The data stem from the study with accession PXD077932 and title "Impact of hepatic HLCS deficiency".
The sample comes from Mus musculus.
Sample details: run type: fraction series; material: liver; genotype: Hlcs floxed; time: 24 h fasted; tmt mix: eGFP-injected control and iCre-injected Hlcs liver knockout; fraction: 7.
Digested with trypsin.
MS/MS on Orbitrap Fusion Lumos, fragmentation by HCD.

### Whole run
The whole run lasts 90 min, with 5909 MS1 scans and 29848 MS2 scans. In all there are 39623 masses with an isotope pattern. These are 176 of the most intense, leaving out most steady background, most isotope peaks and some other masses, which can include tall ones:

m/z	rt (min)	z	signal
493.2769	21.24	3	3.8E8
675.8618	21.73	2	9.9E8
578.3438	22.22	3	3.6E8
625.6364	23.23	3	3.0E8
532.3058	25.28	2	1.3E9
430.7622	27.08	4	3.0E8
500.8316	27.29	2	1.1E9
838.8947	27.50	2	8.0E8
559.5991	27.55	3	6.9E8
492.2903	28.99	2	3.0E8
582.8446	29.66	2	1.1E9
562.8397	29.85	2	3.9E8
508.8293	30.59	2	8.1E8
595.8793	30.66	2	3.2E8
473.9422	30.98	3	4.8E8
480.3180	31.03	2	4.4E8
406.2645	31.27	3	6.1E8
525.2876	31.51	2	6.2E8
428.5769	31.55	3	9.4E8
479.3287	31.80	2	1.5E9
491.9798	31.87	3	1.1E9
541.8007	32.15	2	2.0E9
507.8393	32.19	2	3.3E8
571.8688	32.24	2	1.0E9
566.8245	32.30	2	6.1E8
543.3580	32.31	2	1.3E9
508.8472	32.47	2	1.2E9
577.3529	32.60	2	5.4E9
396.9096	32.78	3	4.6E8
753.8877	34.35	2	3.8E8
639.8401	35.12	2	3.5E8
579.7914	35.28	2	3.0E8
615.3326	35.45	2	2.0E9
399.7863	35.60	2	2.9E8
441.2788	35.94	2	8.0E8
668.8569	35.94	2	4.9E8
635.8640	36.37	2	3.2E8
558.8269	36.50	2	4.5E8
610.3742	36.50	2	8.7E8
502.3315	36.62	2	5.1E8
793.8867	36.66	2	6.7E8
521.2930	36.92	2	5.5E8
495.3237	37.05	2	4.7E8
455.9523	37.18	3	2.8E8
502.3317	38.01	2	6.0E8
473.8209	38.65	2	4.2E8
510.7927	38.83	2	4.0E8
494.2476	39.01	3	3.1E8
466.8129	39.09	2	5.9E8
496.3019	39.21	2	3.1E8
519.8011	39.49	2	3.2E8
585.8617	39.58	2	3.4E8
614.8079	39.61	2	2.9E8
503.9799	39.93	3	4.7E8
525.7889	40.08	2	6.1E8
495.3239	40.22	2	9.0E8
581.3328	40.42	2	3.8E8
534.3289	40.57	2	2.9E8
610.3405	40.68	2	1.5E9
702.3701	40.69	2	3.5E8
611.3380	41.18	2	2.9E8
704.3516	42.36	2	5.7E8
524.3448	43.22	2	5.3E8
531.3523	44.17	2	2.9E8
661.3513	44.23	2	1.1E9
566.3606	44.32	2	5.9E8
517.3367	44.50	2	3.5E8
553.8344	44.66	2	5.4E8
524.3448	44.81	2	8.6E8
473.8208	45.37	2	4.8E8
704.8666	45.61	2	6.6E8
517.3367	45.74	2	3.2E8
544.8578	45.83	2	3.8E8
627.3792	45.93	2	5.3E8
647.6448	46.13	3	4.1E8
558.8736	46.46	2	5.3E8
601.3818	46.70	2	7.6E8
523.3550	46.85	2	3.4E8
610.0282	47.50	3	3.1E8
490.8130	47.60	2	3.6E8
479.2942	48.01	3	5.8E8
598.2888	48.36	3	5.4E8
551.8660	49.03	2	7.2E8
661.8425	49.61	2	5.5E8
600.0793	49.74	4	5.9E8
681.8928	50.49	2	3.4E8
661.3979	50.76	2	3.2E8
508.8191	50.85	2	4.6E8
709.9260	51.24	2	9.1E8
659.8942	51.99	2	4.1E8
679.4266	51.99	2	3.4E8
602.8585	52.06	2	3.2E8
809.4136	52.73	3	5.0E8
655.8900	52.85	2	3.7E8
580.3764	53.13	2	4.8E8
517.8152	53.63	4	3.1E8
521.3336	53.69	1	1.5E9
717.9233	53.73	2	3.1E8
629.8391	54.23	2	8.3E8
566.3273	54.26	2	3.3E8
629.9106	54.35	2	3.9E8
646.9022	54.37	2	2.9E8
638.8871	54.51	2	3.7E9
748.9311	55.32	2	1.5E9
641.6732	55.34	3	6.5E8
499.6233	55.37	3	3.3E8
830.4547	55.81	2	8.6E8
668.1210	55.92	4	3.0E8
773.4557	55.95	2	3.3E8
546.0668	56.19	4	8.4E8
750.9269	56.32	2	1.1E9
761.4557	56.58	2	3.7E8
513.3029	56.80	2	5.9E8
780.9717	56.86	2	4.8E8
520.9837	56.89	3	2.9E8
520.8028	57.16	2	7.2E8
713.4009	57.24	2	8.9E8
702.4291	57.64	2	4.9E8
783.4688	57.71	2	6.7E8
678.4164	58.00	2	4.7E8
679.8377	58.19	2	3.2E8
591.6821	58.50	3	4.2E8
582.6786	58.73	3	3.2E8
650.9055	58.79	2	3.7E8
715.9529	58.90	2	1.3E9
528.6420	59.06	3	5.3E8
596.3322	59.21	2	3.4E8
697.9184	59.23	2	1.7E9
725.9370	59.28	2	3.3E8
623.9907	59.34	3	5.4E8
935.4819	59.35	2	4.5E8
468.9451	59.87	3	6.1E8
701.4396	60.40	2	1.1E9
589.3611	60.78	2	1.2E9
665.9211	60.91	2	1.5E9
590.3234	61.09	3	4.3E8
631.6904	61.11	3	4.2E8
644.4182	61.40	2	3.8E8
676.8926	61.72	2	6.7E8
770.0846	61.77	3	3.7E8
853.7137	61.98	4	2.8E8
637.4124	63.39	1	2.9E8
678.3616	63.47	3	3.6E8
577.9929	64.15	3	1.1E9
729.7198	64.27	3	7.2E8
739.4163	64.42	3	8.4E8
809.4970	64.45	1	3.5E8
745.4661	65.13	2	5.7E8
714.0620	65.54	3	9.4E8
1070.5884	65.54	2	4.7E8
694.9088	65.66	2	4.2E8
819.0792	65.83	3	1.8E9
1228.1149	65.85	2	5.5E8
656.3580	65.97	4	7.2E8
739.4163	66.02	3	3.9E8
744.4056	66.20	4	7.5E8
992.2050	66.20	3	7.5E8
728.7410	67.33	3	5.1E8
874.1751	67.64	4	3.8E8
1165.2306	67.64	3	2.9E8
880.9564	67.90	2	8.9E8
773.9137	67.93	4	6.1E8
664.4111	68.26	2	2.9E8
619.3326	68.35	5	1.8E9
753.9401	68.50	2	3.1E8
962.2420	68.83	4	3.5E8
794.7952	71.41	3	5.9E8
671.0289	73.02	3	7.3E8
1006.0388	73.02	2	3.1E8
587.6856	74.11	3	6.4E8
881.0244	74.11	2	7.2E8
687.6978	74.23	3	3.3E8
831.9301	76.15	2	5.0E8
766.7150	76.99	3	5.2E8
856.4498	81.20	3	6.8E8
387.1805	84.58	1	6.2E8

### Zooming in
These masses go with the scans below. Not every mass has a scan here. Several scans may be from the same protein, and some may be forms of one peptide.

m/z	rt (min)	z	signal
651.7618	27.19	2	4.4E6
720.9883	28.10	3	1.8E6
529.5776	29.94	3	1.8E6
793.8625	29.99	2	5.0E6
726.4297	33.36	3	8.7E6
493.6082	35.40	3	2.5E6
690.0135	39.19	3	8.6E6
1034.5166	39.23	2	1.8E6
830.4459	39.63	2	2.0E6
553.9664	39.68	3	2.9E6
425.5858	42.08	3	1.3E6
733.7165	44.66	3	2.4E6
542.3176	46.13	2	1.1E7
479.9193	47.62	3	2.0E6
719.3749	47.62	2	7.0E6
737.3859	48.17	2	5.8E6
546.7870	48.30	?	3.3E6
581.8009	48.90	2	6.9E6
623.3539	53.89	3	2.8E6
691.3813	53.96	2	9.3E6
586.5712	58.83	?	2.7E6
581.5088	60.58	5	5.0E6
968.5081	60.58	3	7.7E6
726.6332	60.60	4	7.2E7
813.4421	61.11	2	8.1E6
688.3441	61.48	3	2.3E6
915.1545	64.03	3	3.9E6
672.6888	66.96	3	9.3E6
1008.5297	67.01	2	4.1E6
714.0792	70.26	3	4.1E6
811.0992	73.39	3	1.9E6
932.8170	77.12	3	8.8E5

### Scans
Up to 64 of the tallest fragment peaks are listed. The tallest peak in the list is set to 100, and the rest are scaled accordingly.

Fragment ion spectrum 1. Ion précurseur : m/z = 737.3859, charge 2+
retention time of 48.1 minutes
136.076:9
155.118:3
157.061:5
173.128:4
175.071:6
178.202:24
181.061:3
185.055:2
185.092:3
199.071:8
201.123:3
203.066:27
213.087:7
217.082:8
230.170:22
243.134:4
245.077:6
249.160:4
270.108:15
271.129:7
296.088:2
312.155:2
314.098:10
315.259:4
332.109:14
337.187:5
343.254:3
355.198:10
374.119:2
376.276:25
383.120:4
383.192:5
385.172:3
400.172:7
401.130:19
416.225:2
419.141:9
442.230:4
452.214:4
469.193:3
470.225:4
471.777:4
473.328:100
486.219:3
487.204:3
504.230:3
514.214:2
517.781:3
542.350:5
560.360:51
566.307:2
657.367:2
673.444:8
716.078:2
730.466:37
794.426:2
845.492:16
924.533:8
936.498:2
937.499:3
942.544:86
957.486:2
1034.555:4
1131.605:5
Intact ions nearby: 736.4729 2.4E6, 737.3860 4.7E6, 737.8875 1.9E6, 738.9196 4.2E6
Interpretation: SDESLPDGLSPK(+229.16) (0.99)
Fragment annotation:
int SL-CO 173.128
a2 175.071
b2-H2O 185.055
int SP 185.092
int ES-H2O 199.071
int SL 201.123
b2 203.066
int PD 213.087
int ES 217.082
tag ion 230.170
int DE 245.077
int PDG 270.108
b3-H2O 314.098
b3 332.109
int GLSP 355.198
y1 376.276
int LPDG 383.192
b4-H2O 401.130
b4 419.141
int PDGLS 470.225
y7^2 471.777
y2 473.328
b5-H2O 514.214
y3-H2O 542.350
y3 560.360
y4 673.444
y5 730.466
y6 845.492
y7-H2O 924.533
y7 942.544

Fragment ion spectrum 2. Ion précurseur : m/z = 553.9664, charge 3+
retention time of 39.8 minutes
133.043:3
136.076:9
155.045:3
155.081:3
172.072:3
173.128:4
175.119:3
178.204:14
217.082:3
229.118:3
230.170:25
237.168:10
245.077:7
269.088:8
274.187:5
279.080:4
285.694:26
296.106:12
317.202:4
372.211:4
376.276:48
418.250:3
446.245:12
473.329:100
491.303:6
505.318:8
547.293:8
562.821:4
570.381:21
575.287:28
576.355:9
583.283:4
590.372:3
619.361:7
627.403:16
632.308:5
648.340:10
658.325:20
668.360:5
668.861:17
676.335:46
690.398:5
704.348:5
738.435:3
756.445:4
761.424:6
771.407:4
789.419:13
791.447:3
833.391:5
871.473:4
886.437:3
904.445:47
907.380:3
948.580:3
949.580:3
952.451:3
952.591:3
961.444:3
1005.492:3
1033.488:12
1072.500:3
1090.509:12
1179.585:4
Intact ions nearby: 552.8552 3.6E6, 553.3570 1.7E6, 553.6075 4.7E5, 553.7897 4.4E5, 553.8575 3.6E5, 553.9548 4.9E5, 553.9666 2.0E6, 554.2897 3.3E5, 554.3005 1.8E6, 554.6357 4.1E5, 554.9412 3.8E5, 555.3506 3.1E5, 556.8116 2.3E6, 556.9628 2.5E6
Interpretation: (+229.16)-SEETLDEGPPK(+229.16) (0.99)
Fragment annotation:
int GP 155.081
int DE-CO 217.082
int LD 229.118
tag ion 230.170
y2^2 237.168
int DE 245.077
y3^2 285.694
b1 317.202
y1 376.276
a2 418.250
b2 446.245
y2 473.329
a3 547.293
y3 570.381
b3 575.287
y4 627.403
a4 648.340
b4-H2O 658.325
b4 676.335
y5-H2O 738.435
y5 756.445
a5 761.424
b5-H2O 771.407
b5 789.419
y6 871.473
b6-H2O 886.437
b6 904.445
a7 1005.492
b7 1033.488
b8-H2O 1072.500
b8 1090.509

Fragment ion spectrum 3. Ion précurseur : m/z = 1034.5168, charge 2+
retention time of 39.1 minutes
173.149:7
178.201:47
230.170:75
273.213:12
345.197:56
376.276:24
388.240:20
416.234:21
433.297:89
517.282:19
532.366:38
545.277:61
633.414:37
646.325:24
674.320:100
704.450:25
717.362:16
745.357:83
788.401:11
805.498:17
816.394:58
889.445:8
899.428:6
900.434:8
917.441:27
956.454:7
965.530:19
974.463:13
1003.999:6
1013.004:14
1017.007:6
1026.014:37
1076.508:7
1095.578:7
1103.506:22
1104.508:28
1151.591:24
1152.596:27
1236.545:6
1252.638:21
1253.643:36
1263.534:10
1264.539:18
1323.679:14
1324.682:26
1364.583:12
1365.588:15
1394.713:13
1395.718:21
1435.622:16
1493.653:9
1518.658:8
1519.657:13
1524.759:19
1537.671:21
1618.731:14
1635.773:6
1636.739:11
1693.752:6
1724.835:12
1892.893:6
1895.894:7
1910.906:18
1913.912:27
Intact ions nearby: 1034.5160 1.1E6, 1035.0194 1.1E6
Interpretation: (+229.16)-DAEEAATGEC(+57.02)TATVGK(+229.16) (0.99)
Fragment annotation:
tag ion 230.170
b1 345.197
y1 376.276
a2 388.240
b2 416.234
y2 433.297
a3 517.282
y3 532.366
b3 545.277
y4 633.414
a4 646.325
b4 674.320
y5 704.450
a5 717.362
b5 745.357
a6 788.401
y6 805.498
b6 816.394
a7 889.445
b7-H2O 899.428
b7 917.441
b8-H2O 956.454
y7 965.530
b8 974.463
b9 1103.506
b9 isotope 1104.508
y9 1151.591
y9 isotope 1152.596
y10 1252.638
b10 1263.534
y11 1323.679
b11 1364.583
b11 isotope 1365.588
y12 1394.713
y12 isotope 1395.718
b12 1435.622
b13-H2O 1518.658
b13-H2O isotope 1519.657
y14-NH3 1635.773

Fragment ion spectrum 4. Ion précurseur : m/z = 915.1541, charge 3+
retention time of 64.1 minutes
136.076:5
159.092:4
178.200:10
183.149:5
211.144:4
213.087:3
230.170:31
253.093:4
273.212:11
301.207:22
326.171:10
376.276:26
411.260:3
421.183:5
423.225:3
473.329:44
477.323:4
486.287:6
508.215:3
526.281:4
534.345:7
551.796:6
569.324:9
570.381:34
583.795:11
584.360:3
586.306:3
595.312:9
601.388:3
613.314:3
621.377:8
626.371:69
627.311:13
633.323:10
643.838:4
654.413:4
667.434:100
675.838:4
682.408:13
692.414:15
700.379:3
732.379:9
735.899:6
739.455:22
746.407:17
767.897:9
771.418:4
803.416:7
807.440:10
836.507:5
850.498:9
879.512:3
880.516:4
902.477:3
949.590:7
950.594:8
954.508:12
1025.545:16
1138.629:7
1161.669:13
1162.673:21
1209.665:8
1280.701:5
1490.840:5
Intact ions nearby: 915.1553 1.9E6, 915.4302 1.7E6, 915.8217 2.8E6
Interpretation: (+229.16)-AANM(+15.99)IPAHDSPLAALAFDASGTK(+229.16) (0.99)
Fragment annotation:
tag ion 230.170
a1 273.212
b1 301.207
y1 376.276
int PAHD 421.183
y2 477.323
b3 486.287
int PAHDS 508.215
b8^2 526.281
y3 534.345
b4-CH4SO 569.324
b9^2 583.795
y4 621.377
b10^2 627.311
b4 633.323
b11^2 675.838
b5-CH4SO 682.408
y5 692.414
b12^2 732.379
b5 746.407
b13^2 767.897
b14^2 803.416
y6 807.440
b7-CH4SO 850.498
y7 954.508
y8 1025.545
y9 1138.629
y10 1209.665
y11 1280.701
y13 1490.840
Likely also present: (+229.16)-APLDIPIPDPPPK(+229.16), charge 2, m/z 914.55; its peaks: y2 473.329, y3 570.381, b4 626.371, y4 667.434, b5 739.455, b6 836.507, y6 879.512, b7 949.590, b9 1161.669

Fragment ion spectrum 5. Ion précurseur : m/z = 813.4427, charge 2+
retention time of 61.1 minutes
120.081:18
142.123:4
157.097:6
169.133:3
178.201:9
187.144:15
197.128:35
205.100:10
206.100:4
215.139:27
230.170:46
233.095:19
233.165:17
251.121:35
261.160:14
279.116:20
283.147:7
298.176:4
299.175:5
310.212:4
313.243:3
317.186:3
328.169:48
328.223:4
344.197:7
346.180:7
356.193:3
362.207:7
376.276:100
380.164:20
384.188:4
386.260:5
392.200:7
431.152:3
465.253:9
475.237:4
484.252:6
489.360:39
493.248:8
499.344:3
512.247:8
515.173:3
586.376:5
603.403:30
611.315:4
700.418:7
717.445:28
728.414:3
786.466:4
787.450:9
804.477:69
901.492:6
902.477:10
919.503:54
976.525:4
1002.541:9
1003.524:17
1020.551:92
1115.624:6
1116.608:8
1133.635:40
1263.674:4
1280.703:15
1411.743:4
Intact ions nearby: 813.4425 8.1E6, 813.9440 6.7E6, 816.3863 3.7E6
Interpretation: LTMFLTDSNNIK(+229.16) (0.99)
Fragment annotation:
imm. F 120.081
a2 187.144
b2-H2O 197.128
int TM-CO 205.100
b2 215.139
tag ion 230.170
int TM 233.095
int FL-CO 233.165
int MF-CO 251.121
int FL 261.160
int MF 279.116
b3-H2O 328.169
int FLT-H2O 344.197
b3 346.180
int FLT 362.207
y1 376.276
int TMF 380.164
int MFL 392.200
int DSNN 431.152
a4 465.253
b4-H2O 475.237
y2 489.360
b4 493.248
y3-NH3 586.376
y3 603.403
y4-NH3 700.418
y4 717.445
y5-H2O 786.466
y5-NH3 787.450
y5 804.477
y6-H2O 901.492
y6-NH3 902.477
y6 919.503
y7-H2O 1002.541
y7-NH3 1003.524
y7 1020.551
y8-H2O 1115.624
y8-NH3 1116.608
y8 1133.635
y9-NH3 1263.674
y9 1280.703
y10 1411.743

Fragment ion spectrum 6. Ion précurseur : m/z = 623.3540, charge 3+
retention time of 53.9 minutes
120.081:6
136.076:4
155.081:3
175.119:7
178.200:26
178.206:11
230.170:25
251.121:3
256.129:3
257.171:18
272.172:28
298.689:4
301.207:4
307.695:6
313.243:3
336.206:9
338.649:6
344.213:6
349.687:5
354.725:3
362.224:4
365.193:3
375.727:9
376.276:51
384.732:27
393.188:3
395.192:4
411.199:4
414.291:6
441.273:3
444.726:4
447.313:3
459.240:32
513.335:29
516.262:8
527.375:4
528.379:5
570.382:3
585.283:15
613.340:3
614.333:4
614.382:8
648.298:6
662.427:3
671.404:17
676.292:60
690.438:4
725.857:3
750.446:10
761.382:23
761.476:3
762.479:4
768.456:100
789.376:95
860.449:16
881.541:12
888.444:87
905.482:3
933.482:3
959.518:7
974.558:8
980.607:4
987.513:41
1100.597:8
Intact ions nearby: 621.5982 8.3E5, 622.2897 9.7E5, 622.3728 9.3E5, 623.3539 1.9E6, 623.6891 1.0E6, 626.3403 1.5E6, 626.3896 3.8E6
Interpretation: (+229.16)-NN(+0.98)GC(+57.02)LVVLPGTHK(+229.16) (0.98)
Fragment annotation:
int PG 155.081
tag ion 230.170
int PGT 256.129
y2^2 257.171
y3-H2O^2 298.689
y3^2 307.695
y4^2 336.206
b1 344.213
y5-H2O^2 375.727
y1 376.276
y5^2 384.732
int PGTH 393.188
y6^2 441.273
b2 459.240
y2 513.335
b3 516.262
y3 614.382
a4 648.298
y4 671.404
b4 676.292
y5-H2O 750.446
a5 761.382
y5 768.456
b5 789.376
a6 860.449
y6 881.541
b6 888.444
a7 959.518
y7 980.607
b7 987.513
b8 1100.597

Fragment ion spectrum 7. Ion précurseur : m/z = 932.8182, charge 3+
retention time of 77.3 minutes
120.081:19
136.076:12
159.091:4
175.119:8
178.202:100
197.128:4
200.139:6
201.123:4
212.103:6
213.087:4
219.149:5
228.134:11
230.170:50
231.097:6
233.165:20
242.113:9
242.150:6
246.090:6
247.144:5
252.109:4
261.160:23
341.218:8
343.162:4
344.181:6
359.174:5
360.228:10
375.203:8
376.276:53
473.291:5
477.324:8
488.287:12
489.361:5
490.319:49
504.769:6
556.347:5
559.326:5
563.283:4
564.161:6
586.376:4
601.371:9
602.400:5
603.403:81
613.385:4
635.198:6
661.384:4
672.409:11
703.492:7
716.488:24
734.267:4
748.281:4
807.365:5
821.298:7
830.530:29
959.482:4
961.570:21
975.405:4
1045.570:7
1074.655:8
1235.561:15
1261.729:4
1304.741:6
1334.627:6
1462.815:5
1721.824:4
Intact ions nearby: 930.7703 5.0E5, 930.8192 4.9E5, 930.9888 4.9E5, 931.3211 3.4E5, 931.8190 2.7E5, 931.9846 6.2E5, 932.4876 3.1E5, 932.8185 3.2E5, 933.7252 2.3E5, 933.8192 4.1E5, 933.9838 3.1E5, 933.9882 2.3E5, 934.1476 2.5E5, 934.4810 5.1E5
Interpretation: LFVQLAGDDM(+15.99)EVSATELMNILNK(+229.16) (0.99)
Fragment annotation:
imm. F 120.081
int VQ-CO 200.139
int TE-H2O 213.087
int FV-CO 219.149
int VQ 228.134
tag ion 230.170
int TE 231.097
a2 233.165
int QL 242.150
int MN 246.090
int FV 247.144
b2 261.160
int VQL 341.218
int TEL 344.181
int LMN 359.174
b3 360.228
int FVQ 375.203
y1 376.276
y2-NH3 473.291
b4 488.287
y2 490.319
y3-NH3 586.376
b5 601.371
y3 603.403
b6 672.409
y4 716.488
y5 830.530
b9 959.482
y6 961.570
y7 1074.655
b11 1235.561
y9 1304.741
b12 1334.627
y11 1462.815

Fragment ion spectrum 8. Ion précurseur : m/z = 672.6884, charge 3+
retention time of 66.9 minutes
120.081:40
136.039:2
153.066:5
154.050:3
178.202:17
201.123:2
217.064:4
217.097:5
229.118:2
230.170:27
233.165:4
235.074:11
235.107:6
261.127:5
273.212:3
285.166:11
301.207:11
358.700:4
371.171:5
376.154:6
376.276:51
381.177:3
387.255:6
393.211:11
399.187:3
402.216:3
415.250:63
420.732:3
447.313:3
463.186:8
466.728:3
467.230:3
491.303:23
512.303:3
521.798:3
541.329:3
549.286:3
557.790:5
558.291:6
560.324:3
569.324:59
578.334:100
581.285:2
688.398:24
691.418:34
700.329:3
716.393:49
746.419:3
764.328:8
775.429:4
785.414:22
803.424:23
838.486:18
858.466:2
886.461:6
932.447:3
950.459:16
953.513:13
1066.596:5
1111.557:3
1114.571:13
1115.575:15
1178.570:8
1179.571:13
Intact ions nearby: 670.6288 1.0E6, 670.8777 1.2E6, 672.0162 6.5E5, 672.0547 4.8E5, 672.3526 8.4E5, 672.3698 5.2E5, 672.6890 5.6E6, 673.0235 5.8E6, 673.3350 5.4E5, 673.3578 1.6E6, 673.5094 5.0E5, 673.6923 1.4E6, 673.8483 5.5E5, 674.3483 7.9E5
Interpretation: (+229.16)-ANPGFSM(+15.99)LDFLSDK(+229.16) (0.99)
Fragment annotation:
imm. F 120.081
int LS 201.123
int SM(+15.99)-H2O 217.064
int FS-H2O 217.097
int LD 229.118
tag ion 230.170
int SM(+15.99) 235.074
int FS 235.107
int M(+15.99)L 261.127
a1 273.212
b1 301.207
int M(+15.99)LD 376.154
y1 376.276
a2 387.255
b2 415.250
int SM(+15.99)LD 463.186
y2 491.303
b3 512.303
a4 541.329
y3-H2O 560.324
b4 569.324
y3 578.334
a5 688.398
y4 691.418
b5 716.393
a6 775.429
b6-H2O 785.414
b6 803.424
y5 838.486
b7-CH4SO 886.461
b7-H2O 932.447
b7 950.459
y6 953.513
y7 1066.596
b9-CH4SO 1114.571
b9-CH4SO isotope 1115.575
b9 1178.570

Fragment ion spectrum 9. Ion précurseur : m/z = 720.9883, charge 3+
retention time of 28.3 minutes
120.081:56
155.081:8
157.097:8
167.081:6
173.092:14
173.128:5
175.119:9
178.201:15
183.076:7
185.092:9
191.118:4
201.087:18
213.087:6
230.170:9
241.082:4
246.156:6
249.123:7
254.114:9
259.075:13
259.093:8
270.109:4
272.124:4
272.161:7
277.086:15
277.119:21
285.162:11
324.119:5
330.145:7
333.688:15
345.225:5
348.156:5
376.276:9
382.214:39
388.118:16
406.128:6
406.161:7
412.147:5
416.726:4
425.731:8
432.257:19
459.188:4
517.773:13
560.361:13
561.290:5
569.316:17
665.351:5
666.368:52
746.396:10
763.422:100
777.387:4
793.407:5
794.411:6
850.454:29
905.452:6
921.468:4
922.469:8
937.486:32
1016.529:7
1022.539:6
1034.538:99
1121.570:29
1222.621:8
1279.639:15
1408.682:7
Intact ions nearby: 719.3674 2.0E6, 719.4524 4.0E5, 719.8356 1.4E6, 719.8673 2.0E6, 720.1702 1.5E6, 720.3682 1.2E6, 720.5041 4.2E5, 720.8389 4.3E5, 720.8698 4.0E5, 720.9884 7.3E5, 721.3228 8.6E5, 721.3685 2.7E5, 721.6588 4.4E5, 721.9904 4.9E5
Interpretation: EAFEEM(+15.99)EGTSPSSPPHSVAR (0.99)
Fragment annotation:
imm. F 120.081
int SP-CO 157.097
int SP-H2O 167.081
a2 173.092
y1 175.119
b2-H2O 183.076
int SP 185.092
b2 201.087
int EE-H2O 241.082
y2 246.156
int FE-CO 249.123
int SPS-H2O 254.114
int EM(+15.99)-H2O 259.075
int EE 259.093
int SPS 272.124
int EM(+15.99) 277.086
int FE 277.119
y5^2 285.162
b3-H2O 330.145
y6^2 333.688
y3 345.225
b3 348.156
y7^2 382.214
int EEM(+15.99)-H2O 388.118
int EEM(+15.99) 406.128
int FEE 406.161
y8-H2O^2 416.726
y8^2 425.731
y4 432.257
b4-H2O 459.188
y10^2 517.773
y11^2 561.290
y5 569.316
y6 666.368
y7-NH3 746.396
y7 763.422
y8 850.454
y9 937.486
y10-H2O 1016.529
y10 1034.538
y11 1121.570
y12 1222.621
y13 1279.639
y14 1408.682

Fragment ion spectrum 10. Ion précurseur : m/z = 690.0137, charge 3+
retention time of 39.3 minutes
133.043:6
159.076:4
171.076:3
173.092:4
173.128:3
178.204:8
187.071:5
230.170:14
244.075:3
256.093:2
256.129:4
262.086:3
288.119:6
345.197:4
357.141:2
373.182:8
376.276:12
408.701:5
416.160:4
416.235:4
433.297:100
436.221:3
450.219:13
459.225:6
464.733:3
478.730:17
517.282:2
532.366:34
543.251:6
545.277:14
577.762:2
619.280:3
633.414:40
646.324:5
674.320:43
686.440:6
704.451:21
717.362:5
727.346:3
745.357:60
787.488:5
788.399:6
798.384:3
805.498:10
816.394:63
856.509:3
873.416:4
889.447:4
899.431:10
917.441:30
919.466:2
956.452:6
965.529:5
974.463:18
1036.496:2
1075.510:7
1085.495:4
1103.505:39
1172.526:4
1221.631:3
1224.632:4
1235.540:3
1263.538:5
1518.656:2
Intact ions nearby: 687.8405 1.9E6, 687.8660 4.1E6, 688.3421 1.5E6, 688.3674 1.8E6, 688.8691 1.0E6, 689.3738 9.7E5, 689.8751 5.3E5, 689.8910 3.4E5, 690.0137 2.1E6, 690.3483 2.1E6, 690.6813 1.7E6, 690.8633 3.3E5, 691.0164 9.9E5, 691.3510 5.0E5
Same neutral mass as scan 3, in a different charge state and at about the same time. The peaks in common include that scan's b10, y1, y2, y3, y4, y5, y6 and y7.
Interpretation: (+229.16)-DAEEAATGEC(+57.02)TATVGK(+229.16) (0.99)
Fragment annotation:
imm. C(cam) 133.043
int TG 159.076
int AT 173.092
int GE 187.071
tag ion 230.170
int C(+57.02)T-H2O 244.075
int C(+57.02)T 262.086
int TGE 288.119
b1 345.197
y1 376.276
b2 416.235
y2 433.297
a3 517.282
y3 532.366
b3 545.277
y4 633.414
a4 646.324
b4 674.320
y5-H2O 686.440
y5 704.451
a5 717.362
b5-H2O 727.346
b5 745.357
y6-H2O 787.488
a6 788.399
b6-H2O 798.384
y6 805.498
b6 816.394
a7 889.447
b7-H2O 899.431
b7 917.441
b8-H2O 956.452
y7 965.529
b8 974.463
a9 1075.510
b9-H2O 1085.495
b9 1103.505
a10 1235.540
b10 1263.538
b13-H2O 1518.656

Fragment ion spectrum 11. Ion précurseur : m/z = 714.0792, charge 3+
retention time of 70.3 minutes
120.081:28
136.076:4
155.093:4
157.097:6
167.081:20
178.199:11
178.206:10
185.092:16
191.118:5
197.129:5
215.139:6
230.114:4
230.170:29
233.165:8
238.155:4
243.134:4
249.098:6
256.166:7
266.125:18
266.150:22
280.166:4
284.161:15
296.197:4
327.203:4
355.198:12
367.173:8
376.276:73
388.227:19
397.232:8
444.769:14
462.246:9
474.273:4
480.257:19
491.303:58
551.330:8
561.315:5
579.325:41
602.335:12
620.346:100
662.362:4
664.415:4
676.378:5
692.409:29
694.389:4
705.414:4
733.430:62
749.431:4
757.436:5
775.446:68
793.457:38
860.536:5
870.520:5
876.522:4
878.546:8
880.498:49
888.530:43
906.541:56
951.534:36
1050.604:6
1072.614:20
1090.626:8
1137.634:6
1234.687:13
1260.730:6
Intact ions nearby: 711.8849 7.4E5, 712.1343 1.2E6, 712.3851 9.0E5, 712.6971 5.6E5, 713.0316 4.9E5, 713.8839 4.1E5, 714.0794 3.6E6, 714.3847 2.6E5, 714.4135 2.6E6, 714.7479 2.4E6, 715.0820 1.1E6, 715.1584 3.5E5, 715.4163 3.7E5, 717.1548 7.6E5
Interpretation: HQTLVLTLPSVAFLEDK(+229.16) (0.99)
Fragment annotation:
imm. F 120.081
int PS-CO 157.097
int PS-H2O 167.081
int PS 185.092
int TL-H2O 197.129
int TL 215.139
int QT 230.114
tag ion 230.170
int LE 243.134
b2-NH3 249.098
b2 266.125
int PSV-H2O 266.150
int PSV 284.161
int PSVA 355.198
b3 367.173
y1 376.276
b7-H2O^2 388.227
b7^2 397.232
b8-H2O^2 444.769
b4-H2O 462.246
y2-NH3 474.273
b4 480.257
y2 491.303
a5 551.330
b5-H2O 561.315
b5 579.325
y3-H2O 602.335
y3 620.346
a6 664.415
b6 692.409
y4 733.430
b7-H2O 775.446
b7 793.457
a8 878.546
y5 880.498
b8-H2O 888.530
b8 906.541
y6 951.534
y7 1050.604
b10-H2O 1072.614
b10 1090.626
y8 1137.634
y9 1234.687
b12 1260.730

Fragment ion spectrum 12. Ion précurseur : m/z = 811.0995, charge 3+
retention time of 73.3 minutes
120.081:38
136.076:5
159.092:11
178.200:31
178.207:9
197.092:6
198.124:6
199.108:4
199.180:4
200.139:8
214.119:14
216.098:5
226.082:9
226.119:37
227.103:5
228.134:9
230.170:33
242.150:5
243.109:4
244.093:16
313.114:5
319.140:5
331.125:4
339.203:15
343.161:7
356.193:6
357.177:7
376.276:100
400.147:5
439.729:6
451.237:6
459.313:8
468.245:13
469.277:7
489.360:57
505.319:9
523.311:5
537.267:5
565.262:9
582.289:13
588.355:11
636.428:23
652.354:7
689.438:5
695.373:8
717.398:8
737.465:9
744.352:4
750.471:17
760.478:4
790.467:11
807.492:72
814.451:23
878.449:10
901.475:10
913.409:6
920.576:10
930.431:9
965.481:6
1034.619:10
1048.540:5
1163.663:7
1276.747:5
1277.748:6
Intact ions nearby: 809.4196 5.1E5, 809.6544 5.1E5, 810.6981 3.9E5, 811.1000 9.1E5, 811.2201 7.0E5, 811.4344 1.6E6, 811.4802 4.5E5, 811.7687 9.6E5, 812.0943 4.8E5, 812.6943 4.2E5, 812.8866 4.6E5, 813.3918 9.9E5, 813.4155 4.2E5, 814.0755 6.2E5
Interpretation: VNESSLNWPQLENIGNFIK(+229.16) (0.99)
Fragment annotation:
imm. F 120.081
imm. W 159.092
b2-NH3 197.092
int PQ-CO 198.124
int LN-CO 200.139
b2 214.119
int NE-CO 216.098
int NE-H2O 226.082
int PQ 226.119
int LN 228.134
tag ion 230.170
int QL 242.150
int NE 244.093
int NES-H2O 313.114
int GNF 319.140
int NES 331.125
int PQL 339.203
b3 343.161
int LEN 357.177
y1 376.276
int PQLE 468.245
y2 489.360
int PQLEN 582.289
y3 636.428
int PQLENI 695.373
b7 744.352
y4 750.471
y5-NH3 790.467
y5 807.492
b8-NH3 913.409
y6 920.576
b8 930.431
y7 1034.619
y8 1163.663
y9 1276.747
y9 isotope 1277.748

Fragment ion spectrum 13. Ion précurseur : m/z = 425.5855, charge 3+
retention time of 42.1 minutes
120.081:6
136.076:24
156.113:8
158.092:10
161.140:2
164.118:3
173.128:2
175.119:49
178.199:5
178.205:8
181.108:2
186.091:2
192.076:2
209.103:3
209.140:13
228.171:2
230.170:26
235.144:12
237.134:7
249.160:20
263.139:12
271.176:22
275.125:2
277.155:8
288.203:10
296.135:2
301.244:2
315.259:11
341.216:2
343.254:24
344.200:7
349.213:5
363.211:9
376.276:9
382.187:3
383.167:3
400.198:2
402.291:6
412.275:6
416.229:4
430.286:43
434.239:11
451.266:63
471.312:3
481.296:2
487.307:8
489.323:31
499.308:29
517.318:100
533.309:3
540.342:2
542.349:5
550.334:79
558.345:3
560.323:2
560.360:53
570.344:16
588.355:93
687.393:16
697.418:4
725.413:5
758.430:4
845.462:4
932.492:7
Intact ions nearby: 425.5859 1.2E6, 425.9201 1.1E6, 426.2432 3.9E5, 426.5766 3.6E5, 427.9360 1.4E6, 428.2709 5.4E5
Interpretation: (+229.16)-LSSAHVYLR (0.99)
Fragment annotation:
imm. Y 136.076
y1-NH3 158.092
y1 175.119
int AH-CO 181.108
int AH 209.103
int HV-CO 209.140
tag ion 230.170
int VY-CO 235.144
int HV 237.134
int YL-CO 249.160
int VY 263.139
y2-NH3 271.176
int YL 277.155
y2 288.203
int SAH 296.135
a1 315.259
b1 343.254
y5^2 344.200
b5^2 363.211
int SSAH 383.167
int HVY 400.198
a2 402.291
b2-H2O 412.275
b2 430.286
y3-NH3 434.239
y3 451.266
a3 489.323
b3-H2O 499.308
b3 517.318
y4-NH3 533.309
y4 550.334
a4 560.360
b4-H2O 570.344
b4 588.355
y5 687.393
a5 697.418
b5 725.413
y6 758.430
y7 845.462
y8 932.492

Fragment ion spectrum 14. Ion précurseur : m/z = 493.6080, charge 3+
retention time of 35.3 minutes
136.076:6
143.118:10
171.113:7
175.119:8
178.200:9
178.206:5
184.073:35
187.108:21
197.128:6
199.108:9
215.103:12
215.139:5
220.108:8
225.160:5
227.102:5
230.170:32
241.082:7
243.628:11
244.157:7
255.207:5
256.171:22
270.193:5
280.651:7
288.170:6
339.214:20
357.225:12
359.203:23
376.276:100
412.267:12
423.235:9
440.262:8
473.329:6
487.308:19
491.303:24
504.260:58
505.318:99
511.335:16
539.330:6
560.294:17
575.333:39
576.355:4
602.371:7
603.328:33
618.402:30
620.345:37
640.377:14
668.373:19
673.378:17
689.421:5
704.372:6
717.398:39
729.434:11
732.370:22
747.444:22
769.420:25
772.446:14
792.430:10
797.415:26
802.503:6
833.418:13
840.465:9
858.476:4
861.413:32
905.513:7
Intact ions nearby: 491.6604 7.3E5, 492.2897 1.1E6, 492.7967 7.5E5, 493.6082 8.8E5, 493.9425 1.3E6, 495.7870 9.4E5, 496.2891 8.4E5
Interpretation: RISM(+15.99)VEELEK(+229.16) (0.99)
Fragment annotation:
tag ion 230.170
b4-H2O^2 243.628
y2-H2O^2 244.157
b2 270.193
b3-H2O 339.214
b3 357.225
y1 376.276
b4-CH4SO 440.262
y2-H2O 487.308
b4 504.260
y2 505.318
b5-CH4SO 539.330
a5 575.333
b5 603.328
y3 618.402
b6-CH4SO 668.373
a6 704.372
y4-H2O 729.434
b6 732.370
y4 747.444
b7-CH4SO 797.415
a7 833.418
y5-H2O 858.476
b7 861.413

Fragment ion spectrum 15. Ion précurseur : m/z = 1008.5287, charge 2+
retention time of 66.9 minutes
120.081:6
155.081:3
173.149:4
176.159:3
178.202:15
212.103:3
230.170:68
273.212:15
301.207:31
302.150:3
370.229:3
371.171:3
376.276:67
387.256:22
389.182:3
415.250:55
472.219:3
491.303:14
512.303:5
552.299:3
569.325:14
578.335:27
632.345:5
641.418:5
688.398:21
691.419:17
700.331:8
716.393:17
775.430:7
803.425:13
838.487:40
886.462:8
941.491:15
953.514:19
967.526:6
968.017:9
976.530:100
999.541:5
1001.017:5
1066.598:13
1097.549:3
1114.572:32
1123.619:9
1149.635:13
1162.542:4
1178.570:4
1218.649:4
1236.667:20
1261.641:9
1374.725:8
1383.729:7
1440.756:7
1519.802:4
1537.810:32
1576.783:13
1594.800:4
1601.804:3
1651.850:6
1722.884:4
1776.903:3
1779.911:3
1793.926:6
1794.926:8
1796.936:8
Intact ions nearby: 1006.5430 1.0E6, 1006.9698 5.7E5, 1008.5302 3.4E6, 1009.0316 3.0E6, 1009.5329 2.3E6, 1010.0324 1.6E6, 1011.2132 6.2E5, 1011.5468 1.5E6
Same neutral mass as scan 8, in a different charge state and at about the same time. Recurring here: that scan's b9, y1, y2, y3, y4, y5, y6 and y7.
Interpretation: (+229.16)-ANPGFSM(+15.99)LDFLSDK(+229.16) (0.99)
Fragment annotation:
imm. F 120.081
int PG 155.081
int NP 212.103
tag ion 230.170
a1 273.212
b1 301.207
int PGF 302.150
y1 376.276
a2 387.256
int PGFS 389.182
b2 415.250
y2 491.303
b3 512.303
b4-NH3 552.299
b4 569.325
y3 578.335
a5 688.398
y4 691.419
b5 716.393
a6 775.430
b6 803.425
y5 838.487
b7-CH4SO 886.462
y6 953.514
p-CH4SO^2 976.530
b8-CH4SO 999.541
y7 1066.598
b9-CH4SO 1114.572
y8-CH4SO 1149.635
b9 1178.570
y9-CH4SO 1236.667
b10-CH4SO 1261.641
b11-CH4SO 1374.725
y10-CH4SO 1383.729
y11-CH4SO 1440.756
y12-CH4SO 1537.810
b13-CH4SO 1576.783
y12 1601.804
y13-CH4SO 1651.850

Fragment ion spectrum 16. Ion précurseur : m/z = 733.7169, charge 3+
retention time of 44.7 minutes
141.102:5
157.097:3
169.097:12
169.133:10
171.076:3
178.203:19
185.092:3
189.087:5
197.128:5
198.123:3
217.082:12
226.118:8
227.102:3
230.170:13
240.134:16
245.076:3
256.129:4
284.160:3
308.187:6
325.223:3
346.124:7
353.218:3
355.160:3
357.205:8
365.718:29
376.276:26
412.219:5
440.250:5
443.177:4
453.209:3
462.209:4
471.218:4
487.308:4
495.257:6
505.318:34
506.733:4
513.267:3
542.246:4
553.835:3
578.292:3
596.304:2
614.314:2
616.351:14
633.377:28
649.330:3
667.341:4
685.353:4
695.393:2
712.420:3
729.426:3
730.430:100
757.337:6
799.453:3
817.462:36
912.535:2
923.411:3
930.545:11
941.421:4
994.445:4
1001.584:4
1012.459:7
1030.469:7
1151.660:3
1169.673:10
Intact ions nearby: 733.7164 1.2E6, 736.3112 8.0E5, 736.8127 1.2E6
Interpretation: TDEPVSGATTAPAALSPQEK(+229.16) (0.99)
Fragment annotation:
int AP-CO 141.102
int SP-CO 157.097
int AP 169.097
int PV-CO 169.133
int SP 185.092
a2 189.087
int PV 197.128
int PQ-CO 198.123
b2 217.082
int PQ 226.118
int EP 227.102
tag ion 230.170
int APA 240.134
int DE 245.076
int PVS 284.160
y3-H2O^2 308.187
b3 346.124
int PAAL 353.218
int PQE 355.160
y4-NH3^2 357.205
y4^2 365.718
y1 376.276
int PVSGA 412.219
int PAALS 440.250
b4 443.177
y2-H2O 487.308
y2 505.318
int PVSGAT 513.267
b5 542.246
y3-NH3 616.351
y3 633.377
y4-H2O 712.420
y4 730.430
b8 757.337
y5-H2O 799.453
y5 817.462
y6-H2O 912.535
y6 930.545
b10-H2O 941.421
y7 1001.584
b11-H2O 1012.459
b11 1030.469
y9-H2O 1151.660
y9 1169.673

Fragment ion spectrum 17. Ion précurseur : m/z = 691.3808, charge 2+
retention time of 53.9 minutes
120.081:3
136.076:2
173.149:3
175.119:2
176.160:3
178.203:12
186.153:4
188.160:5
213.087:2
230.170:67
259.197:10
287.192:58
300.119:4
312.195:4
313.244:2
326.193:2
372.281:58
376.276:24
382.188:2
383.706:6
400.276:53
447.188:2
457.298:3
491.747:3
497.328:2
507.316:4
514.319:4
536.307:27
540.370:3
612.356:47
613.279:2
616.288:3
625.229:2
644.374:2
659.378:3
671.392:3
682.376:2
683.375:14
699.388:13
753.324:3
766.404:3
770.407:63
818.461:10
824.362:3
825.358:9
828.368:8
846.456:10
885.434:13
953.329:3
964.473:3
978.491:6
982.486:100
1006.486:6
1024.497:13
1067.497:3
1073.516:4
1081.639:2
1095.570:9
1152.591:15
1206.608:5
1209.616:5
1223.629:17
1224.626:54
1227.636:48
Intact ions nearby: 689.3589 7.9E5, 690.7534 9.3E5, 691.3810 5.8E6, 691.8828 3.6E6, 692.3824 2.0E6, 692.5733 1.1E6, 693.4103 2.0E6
Interpretation: (+229.16)-GLPDSFC(+57.02)K(+229.16) (0.99)
Fragment annotation:
imm. F 120.081
int PD 213.087
tag ion 230.170
a1 259.197
b1 287.192
int PDS 300.119
a2 372.281
y1 376.276
b2 400.276
int PDSF 447.188
y6^2 491.747
b3 497.328
y2 536.307
b4 612.356
a5 671.392
p-H2O^2 682.376
y3 683.375
b5 699.388
y4 770.407
a6 818.461
b6 846.456
y5 885.434
y6-H2O 964.473
a7 978.491
y6 982.486
b7 1006.486
y7 1095.570

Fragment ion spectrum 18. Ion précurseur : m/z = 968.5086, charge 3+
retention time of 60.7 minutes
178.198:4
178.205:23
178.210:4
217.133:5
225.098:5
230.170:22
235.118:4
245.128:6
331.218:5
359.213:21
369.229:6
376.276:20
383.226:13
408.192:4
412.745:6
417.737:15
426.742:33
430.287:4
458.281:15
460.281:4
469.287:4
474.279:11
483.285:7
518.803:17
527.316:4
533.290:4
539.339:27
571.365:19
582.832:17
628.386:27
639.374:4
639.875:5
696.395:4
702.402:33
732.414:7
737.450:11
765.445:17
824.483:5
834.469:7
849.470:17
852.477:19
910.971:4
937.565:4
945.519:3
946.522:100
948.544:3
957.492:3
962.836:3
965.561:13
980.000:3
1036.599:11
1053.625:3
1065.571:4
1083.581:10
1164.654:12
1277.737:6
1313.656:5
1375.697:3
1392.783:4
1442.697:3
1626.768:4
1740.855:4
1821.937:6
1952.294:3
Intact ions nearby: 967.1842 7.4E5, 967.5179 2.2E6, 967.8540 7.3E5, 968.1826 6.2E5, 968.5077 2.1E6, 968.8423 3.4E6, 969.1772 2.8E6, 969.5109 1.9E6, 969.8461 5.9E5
Interpretation: (+229.16)-EVLGHSIAQLNAENDHPFYYK(+229.16) (0.99)
Fragment annotation:
int PF-CO 217.133
int HS 225.098
tag ion 230.170
int HP 235.118
int PF 245.128
a1 331.218
b1 359.213
y1 376.276
b5^2 383.226
int PFY 408.192
b6-H2O^2 417.737
b6^2 426.742
a2 430.287
b2 458.281
b7-H2O^2 474.279
b7^2 483.285
b8^2 518.803
y2 539.339
b3 571.365
b9^2 582.832
b4 628.386
b10^2 639.374
b10^2 isotope 639.875
b11^2 696.395
y3 702.402
a5 737.450
b5 765.445
a6 824.483
b6-H2O 834.469
y4 849.470
b6 852.477
b15^2 910.971
a7 937.565
y5 946.522
p-NH3^3 962.836
b7 965.561
b8 1036.599
y6 1083.581
b9 1164.654
b10 1277.737
y11 1626.768

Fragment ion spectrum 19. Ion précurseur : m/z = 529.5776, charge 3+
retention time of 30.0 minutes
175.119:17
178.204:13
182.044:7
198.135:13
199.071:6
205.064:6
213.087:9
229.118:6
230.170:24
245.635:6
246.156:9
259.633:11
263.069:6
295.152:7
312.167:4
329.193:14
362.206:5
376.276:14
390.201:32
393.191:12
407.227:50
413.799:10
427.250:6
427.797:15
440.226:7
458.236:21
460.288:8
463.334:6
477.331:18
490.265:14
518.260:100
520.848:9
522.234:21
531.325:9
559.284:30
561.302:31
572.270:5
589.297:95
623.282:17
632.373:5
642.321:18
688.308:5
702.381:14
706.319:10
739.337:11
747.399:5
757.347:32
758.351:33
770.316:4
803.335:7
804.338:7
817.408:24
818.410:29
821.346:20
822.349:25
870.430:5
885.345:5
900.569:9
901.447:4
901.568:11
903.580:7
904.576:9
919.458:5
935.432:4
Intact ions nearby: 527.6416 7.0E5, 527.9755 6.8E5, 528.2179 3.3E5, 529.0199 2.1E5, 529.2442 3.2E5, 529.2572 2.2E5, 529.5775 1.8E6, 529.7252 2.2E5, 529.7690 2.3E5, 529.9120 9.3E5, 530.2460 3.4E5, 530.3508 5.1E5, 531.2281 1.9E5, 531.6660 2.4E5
Interpretation: (+229.16)-C(+57.02)QALDM(+15.99)TEM(+15.99)AR (0.99)
Fragment annotation:
y1 175.119
int LD 229.118
tag ion 230.170
y2 246.156
int DM(+15.99) 263.069
y3-CH4SO 329.193
a1 362.206
b1 390.201
y3 393.191
y4-CH4SO 458.236
a2 490.265
b2 518.260
y4 522.234
y5-CH4SO 559.284
a3 561.302
b3-NH3 572.270
b3 589.297
y5 623.282
b4 702.381
y6-CH4SO 706.319
y6 770.316
b5 817.408
y7-CH4SO 821.346
y7 885.345

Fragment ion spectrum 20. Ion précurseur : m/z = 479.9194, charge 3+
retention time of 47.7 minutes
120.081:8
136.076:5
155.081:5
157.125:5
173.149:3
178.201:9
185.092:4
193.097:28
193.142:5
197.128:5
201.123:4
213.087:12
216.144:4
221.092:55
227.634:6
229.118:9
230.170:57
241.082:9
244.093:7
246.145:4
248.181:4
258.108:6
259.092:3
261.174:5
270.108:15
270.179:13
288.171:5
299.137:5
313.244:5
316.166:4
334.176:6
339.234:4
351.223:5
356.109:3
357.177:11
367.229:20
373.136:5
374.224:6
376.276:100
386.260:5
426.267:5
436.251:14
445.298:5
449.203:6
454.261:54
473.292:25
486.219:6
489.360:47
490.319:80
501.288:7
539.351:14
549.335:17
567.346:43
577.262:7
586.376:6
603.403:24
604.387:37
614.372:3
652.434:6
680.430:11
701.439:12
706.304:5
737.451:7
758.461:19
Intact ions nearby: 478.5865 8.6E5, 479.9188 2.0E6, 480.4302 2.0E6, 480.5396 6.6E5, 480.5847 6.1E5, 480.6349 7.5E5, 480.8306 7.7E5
Interpretation: (+229.16)-HSDGSFSNK(+229.16) with an M+1 precursor (0.85) / (+229.16)-HSDGSFSN(+0.98)K(+229.16) (0.05)
Fragment annotation for the leading candidate:
imm. F 120.081
b2^2 227.634
tag ion 230.170
a1 339.234
b5^2 357.177
b1 367.229
y1 376.276
a2 426.267
b2-H2O 436.251
b2 454.261
y2-NH3 473.292
y2 490.319

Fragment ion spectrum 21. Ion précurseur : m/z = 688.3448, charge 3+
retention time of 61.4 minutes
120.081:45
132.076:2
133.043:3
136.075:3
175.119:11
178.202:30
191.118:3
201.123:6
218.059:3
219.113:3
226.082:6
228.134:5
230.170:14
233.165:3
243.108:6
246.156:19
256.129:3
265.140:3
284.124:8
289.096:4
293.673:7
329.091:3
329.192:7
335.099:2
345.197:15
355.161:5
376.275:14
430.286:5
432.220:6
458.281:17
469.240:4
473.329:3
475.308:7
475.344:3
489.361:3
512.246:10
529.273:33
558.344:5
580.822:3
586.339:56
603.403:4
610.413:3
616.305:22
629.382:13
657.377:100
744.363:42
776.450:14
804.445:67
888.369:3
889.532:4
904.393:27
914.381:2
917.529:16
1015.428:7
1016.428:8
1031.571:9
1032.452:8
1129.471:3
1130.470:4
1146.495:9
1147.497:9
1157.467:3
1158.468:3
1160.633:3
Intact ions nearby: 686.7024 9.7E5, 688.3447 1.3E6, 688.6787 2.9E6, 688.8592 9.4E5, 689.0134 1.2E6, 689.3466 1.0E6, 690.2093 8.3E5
Interpretation: (+229.16)-DIQAFLNQC(+57.02)GASPGEAR (0.99)
Fragment annotation:
imm. F 120.081
imm. C(cam) 133.043
y1 175.119
int AF-CO 191.118
int C(+57.02)G 218.059
int AF 219.113
int LN 228.134
tag ion 230.170
int NQ 243.108
y2 246.156
int ASP 256.129
y5^2 265.140
int PGE 284.124
int QC(+57.02) 289.096
b1 345.197
int PGEA 355.161
a2 430.286
y4 432.220
b2 458.281
y5-NH3 512.246
y5 529.273
a3 558.344
b3 586.339
y6 616.305
a4 629.382
b4 657.377
y8 744.363
a5 776.450
b5 804.445
a6 889.532
y9 904.393
b6 917.529
y10-NH3 1015.428
y10-NH3 isotope 1016.428
b7 1031.571
y10 1032.452
y11-NH3 1129.471
y11 1146.495
y11 isotope 1147.497

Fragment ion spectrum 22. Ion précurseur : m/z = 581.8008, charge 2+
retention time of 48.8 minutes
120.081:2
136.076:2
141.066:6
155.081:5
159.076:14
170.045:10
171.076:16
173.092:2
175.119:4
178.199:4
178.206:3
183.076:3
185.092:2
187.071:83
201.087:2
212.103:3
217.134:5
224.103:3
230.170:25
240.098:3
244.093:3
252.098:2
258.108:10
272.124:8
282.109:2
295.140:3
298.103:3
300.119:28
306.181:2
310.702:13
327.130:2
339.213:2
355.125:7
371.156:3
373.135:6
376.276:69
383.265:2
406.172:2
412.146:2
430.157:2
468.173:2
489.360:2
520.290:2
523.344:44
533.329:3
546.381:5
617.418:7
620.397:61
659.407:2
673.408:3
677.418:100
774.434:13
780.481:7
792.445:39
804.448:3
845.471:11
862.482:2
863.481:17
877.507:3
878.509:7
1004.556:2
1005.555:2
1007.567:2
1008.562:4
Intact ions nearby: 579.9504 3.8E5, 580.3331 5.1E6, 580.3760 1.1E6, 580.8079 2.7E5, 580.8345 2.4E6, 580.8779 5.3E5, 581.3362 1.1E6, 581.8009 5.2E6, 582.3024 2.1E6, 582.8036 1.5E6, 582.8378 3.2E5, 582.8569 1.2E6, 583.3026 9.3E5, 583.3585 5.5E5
Interpretation: (+42.01)-AGEADGPFK(+229.16) (0.99)
Fragment annotation:
imm. F 120.081
int GP 155.081
int GE-CO 159.076
b2 171.076
int EA-CO 173.092
int EA-H2O 183.076
int GE 187.071
int EA 201.087
tag ion 230.170
int GEA-H2O 240.098
int ADG 244.093
int GEA 258.108
a3 272.124
b3-H2O 282.109
b3 300.119
y4^2 339.213
b4 371.156
int GEAD 373.135
y1 376.276
b5-H2O 468.173
y2 523.344
y3 620.397
y4-H2O 659.407
y4 677.418
y5-H2O 774.434
y5 792.445
y6-H2O 845.471
y6 863.481

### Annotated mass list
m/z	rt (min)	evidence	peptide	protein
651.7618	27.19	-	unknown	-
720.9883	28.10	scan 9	EAFEEM(+15.99)EGTSPSSPPHSVAR	Tns1
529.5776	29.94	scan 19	(+229.16)-C(+57.02)QALDM(+15.99)TEM(+15.99)AR	Kng1
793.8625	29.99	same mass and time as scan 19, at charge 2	(+229.16)-C(+57.02)QALDM(+15.99)TEM(+15.99)AR	Kng1
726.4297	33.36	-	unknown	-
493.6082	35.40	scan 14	RISM(+15.99)VEELEK(+229.16)	Kars1
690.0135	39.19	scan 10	(+229.16)-DAEEAATGEC(+57.02)TATVGK(+229.16)	Kng1
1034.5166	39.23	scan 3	(+229.16)-DAEEAATGEC(+57.02)TATVGK(+229.16)	Kng1
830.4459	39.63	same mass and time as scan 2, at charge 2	(+229.16)-SEETLDEGPPK(+229.16)	Fkbp3
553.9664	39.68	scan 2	(+229.16)-SEETLDEGPPK(+229.16)	Fkbp3
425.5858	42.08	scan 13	(+229.16)-LSSAHVYLR	Ccdc25
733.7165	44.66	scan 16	TDEPVSGATTAPAALSPQEK(+229.16)	Tns1
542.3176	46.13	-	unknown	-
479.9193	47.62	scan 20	(+229.16)-HSDGSFSNK(+229.16) with an M+1 precursor	Nags
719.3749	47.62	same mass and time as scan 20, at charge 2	(+229.16)-HSDGSFSNK(+229.16) with an M+1 precursor	Nags
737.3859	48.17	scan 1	SDESLPDGLSPK(+229.16)	Rnf214
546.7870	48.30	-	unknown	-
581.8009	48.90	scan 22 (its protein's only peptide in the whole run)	(+42.01)-AGEADGPFK(+229.16)	Mpdu1 (rests on one peptide)
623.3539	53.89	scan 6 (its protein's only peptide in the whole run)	(+229.16)-NN(+0.98)GC(+57.02)LVVLPGTHK(+229.16)	Phyh (rests on one peptide)
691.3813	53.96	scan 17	(+229.16)-GLPDSFC(+57.02)K(+229.16)	Nags
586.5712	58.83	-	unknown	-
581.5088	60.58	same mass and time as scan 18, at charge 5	(+229.16)-EVLGHSIAQLNAENDHPFYYK(+229.16)	Kng1
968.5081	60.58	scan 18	(+229.16)-EVLGHSIAQLNAENDHPFYYK(+229.16)	Kng1
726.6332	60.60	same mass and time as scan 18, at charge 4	(+229.16)-EVLGHSIAQLNAENDHPFYYK(+229.16)	Kng1
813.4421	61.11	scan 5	LTMFLTDSNNIK(+229.16)	Kars1
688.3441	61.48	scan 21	(+229.16)-DIQAFLNQC(+57.02)GASPGEAR	Nags
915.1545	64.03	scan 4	(+229.16)-AANM(+15.99)IPAHDSPLAALAFDASGTK(+229.16)	Wipi2
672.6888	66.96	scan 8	(+229.16)-ANPGFSM(+15.99)LDFLSDK(+229.16)	Apmap
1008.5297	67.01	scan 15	(+229.16)-ANPGFSM(+15.99)LDFLSDK(+229.16)	Apmap
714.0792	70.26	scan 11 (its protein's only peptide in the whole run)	HQTLVLTLPSVAFLEDK(+229.16)	Mrpl4 (rests on one peptide)
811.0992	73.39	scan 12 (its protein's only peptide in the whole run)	VNESSLNWPQLENIGNFIK(+229.16)	Cnn3 (rests on one peptide)
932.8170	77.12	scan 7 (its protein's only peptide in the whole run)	LFVQLAGDDM(+15.99)EVSATELMNILNK(+229.16)	Capns1 (rests on one peptide)

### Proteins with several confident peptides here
- Scans 3, 10, 18 and 19: 3 peptides of Kininogen-1 (Kng1, O08677). These scans cover residues 98-113, 279-299 and 369-379 of its 661 residues.
- Scans 5 and 14: 2 peptides of Lysine--tRNA ligase (Kars1, Q99MN1). These scans cover residues 391-400 and 552-563 of its 595 residues.
- Scans 9 and 16: 2 peptides of Tensin-1 (Tns1, E9Q0S6). These scans cover residues 589-608 and 1106-1125 of its 1888 residues.
- Scans 17, 20 and 21: 3 peptides of N-acetylglutamate synthase, mitochondrial (Nags, Q8R4H7). These scans cover residues 98-114, 481-489 and 513-520 of its 527 residues.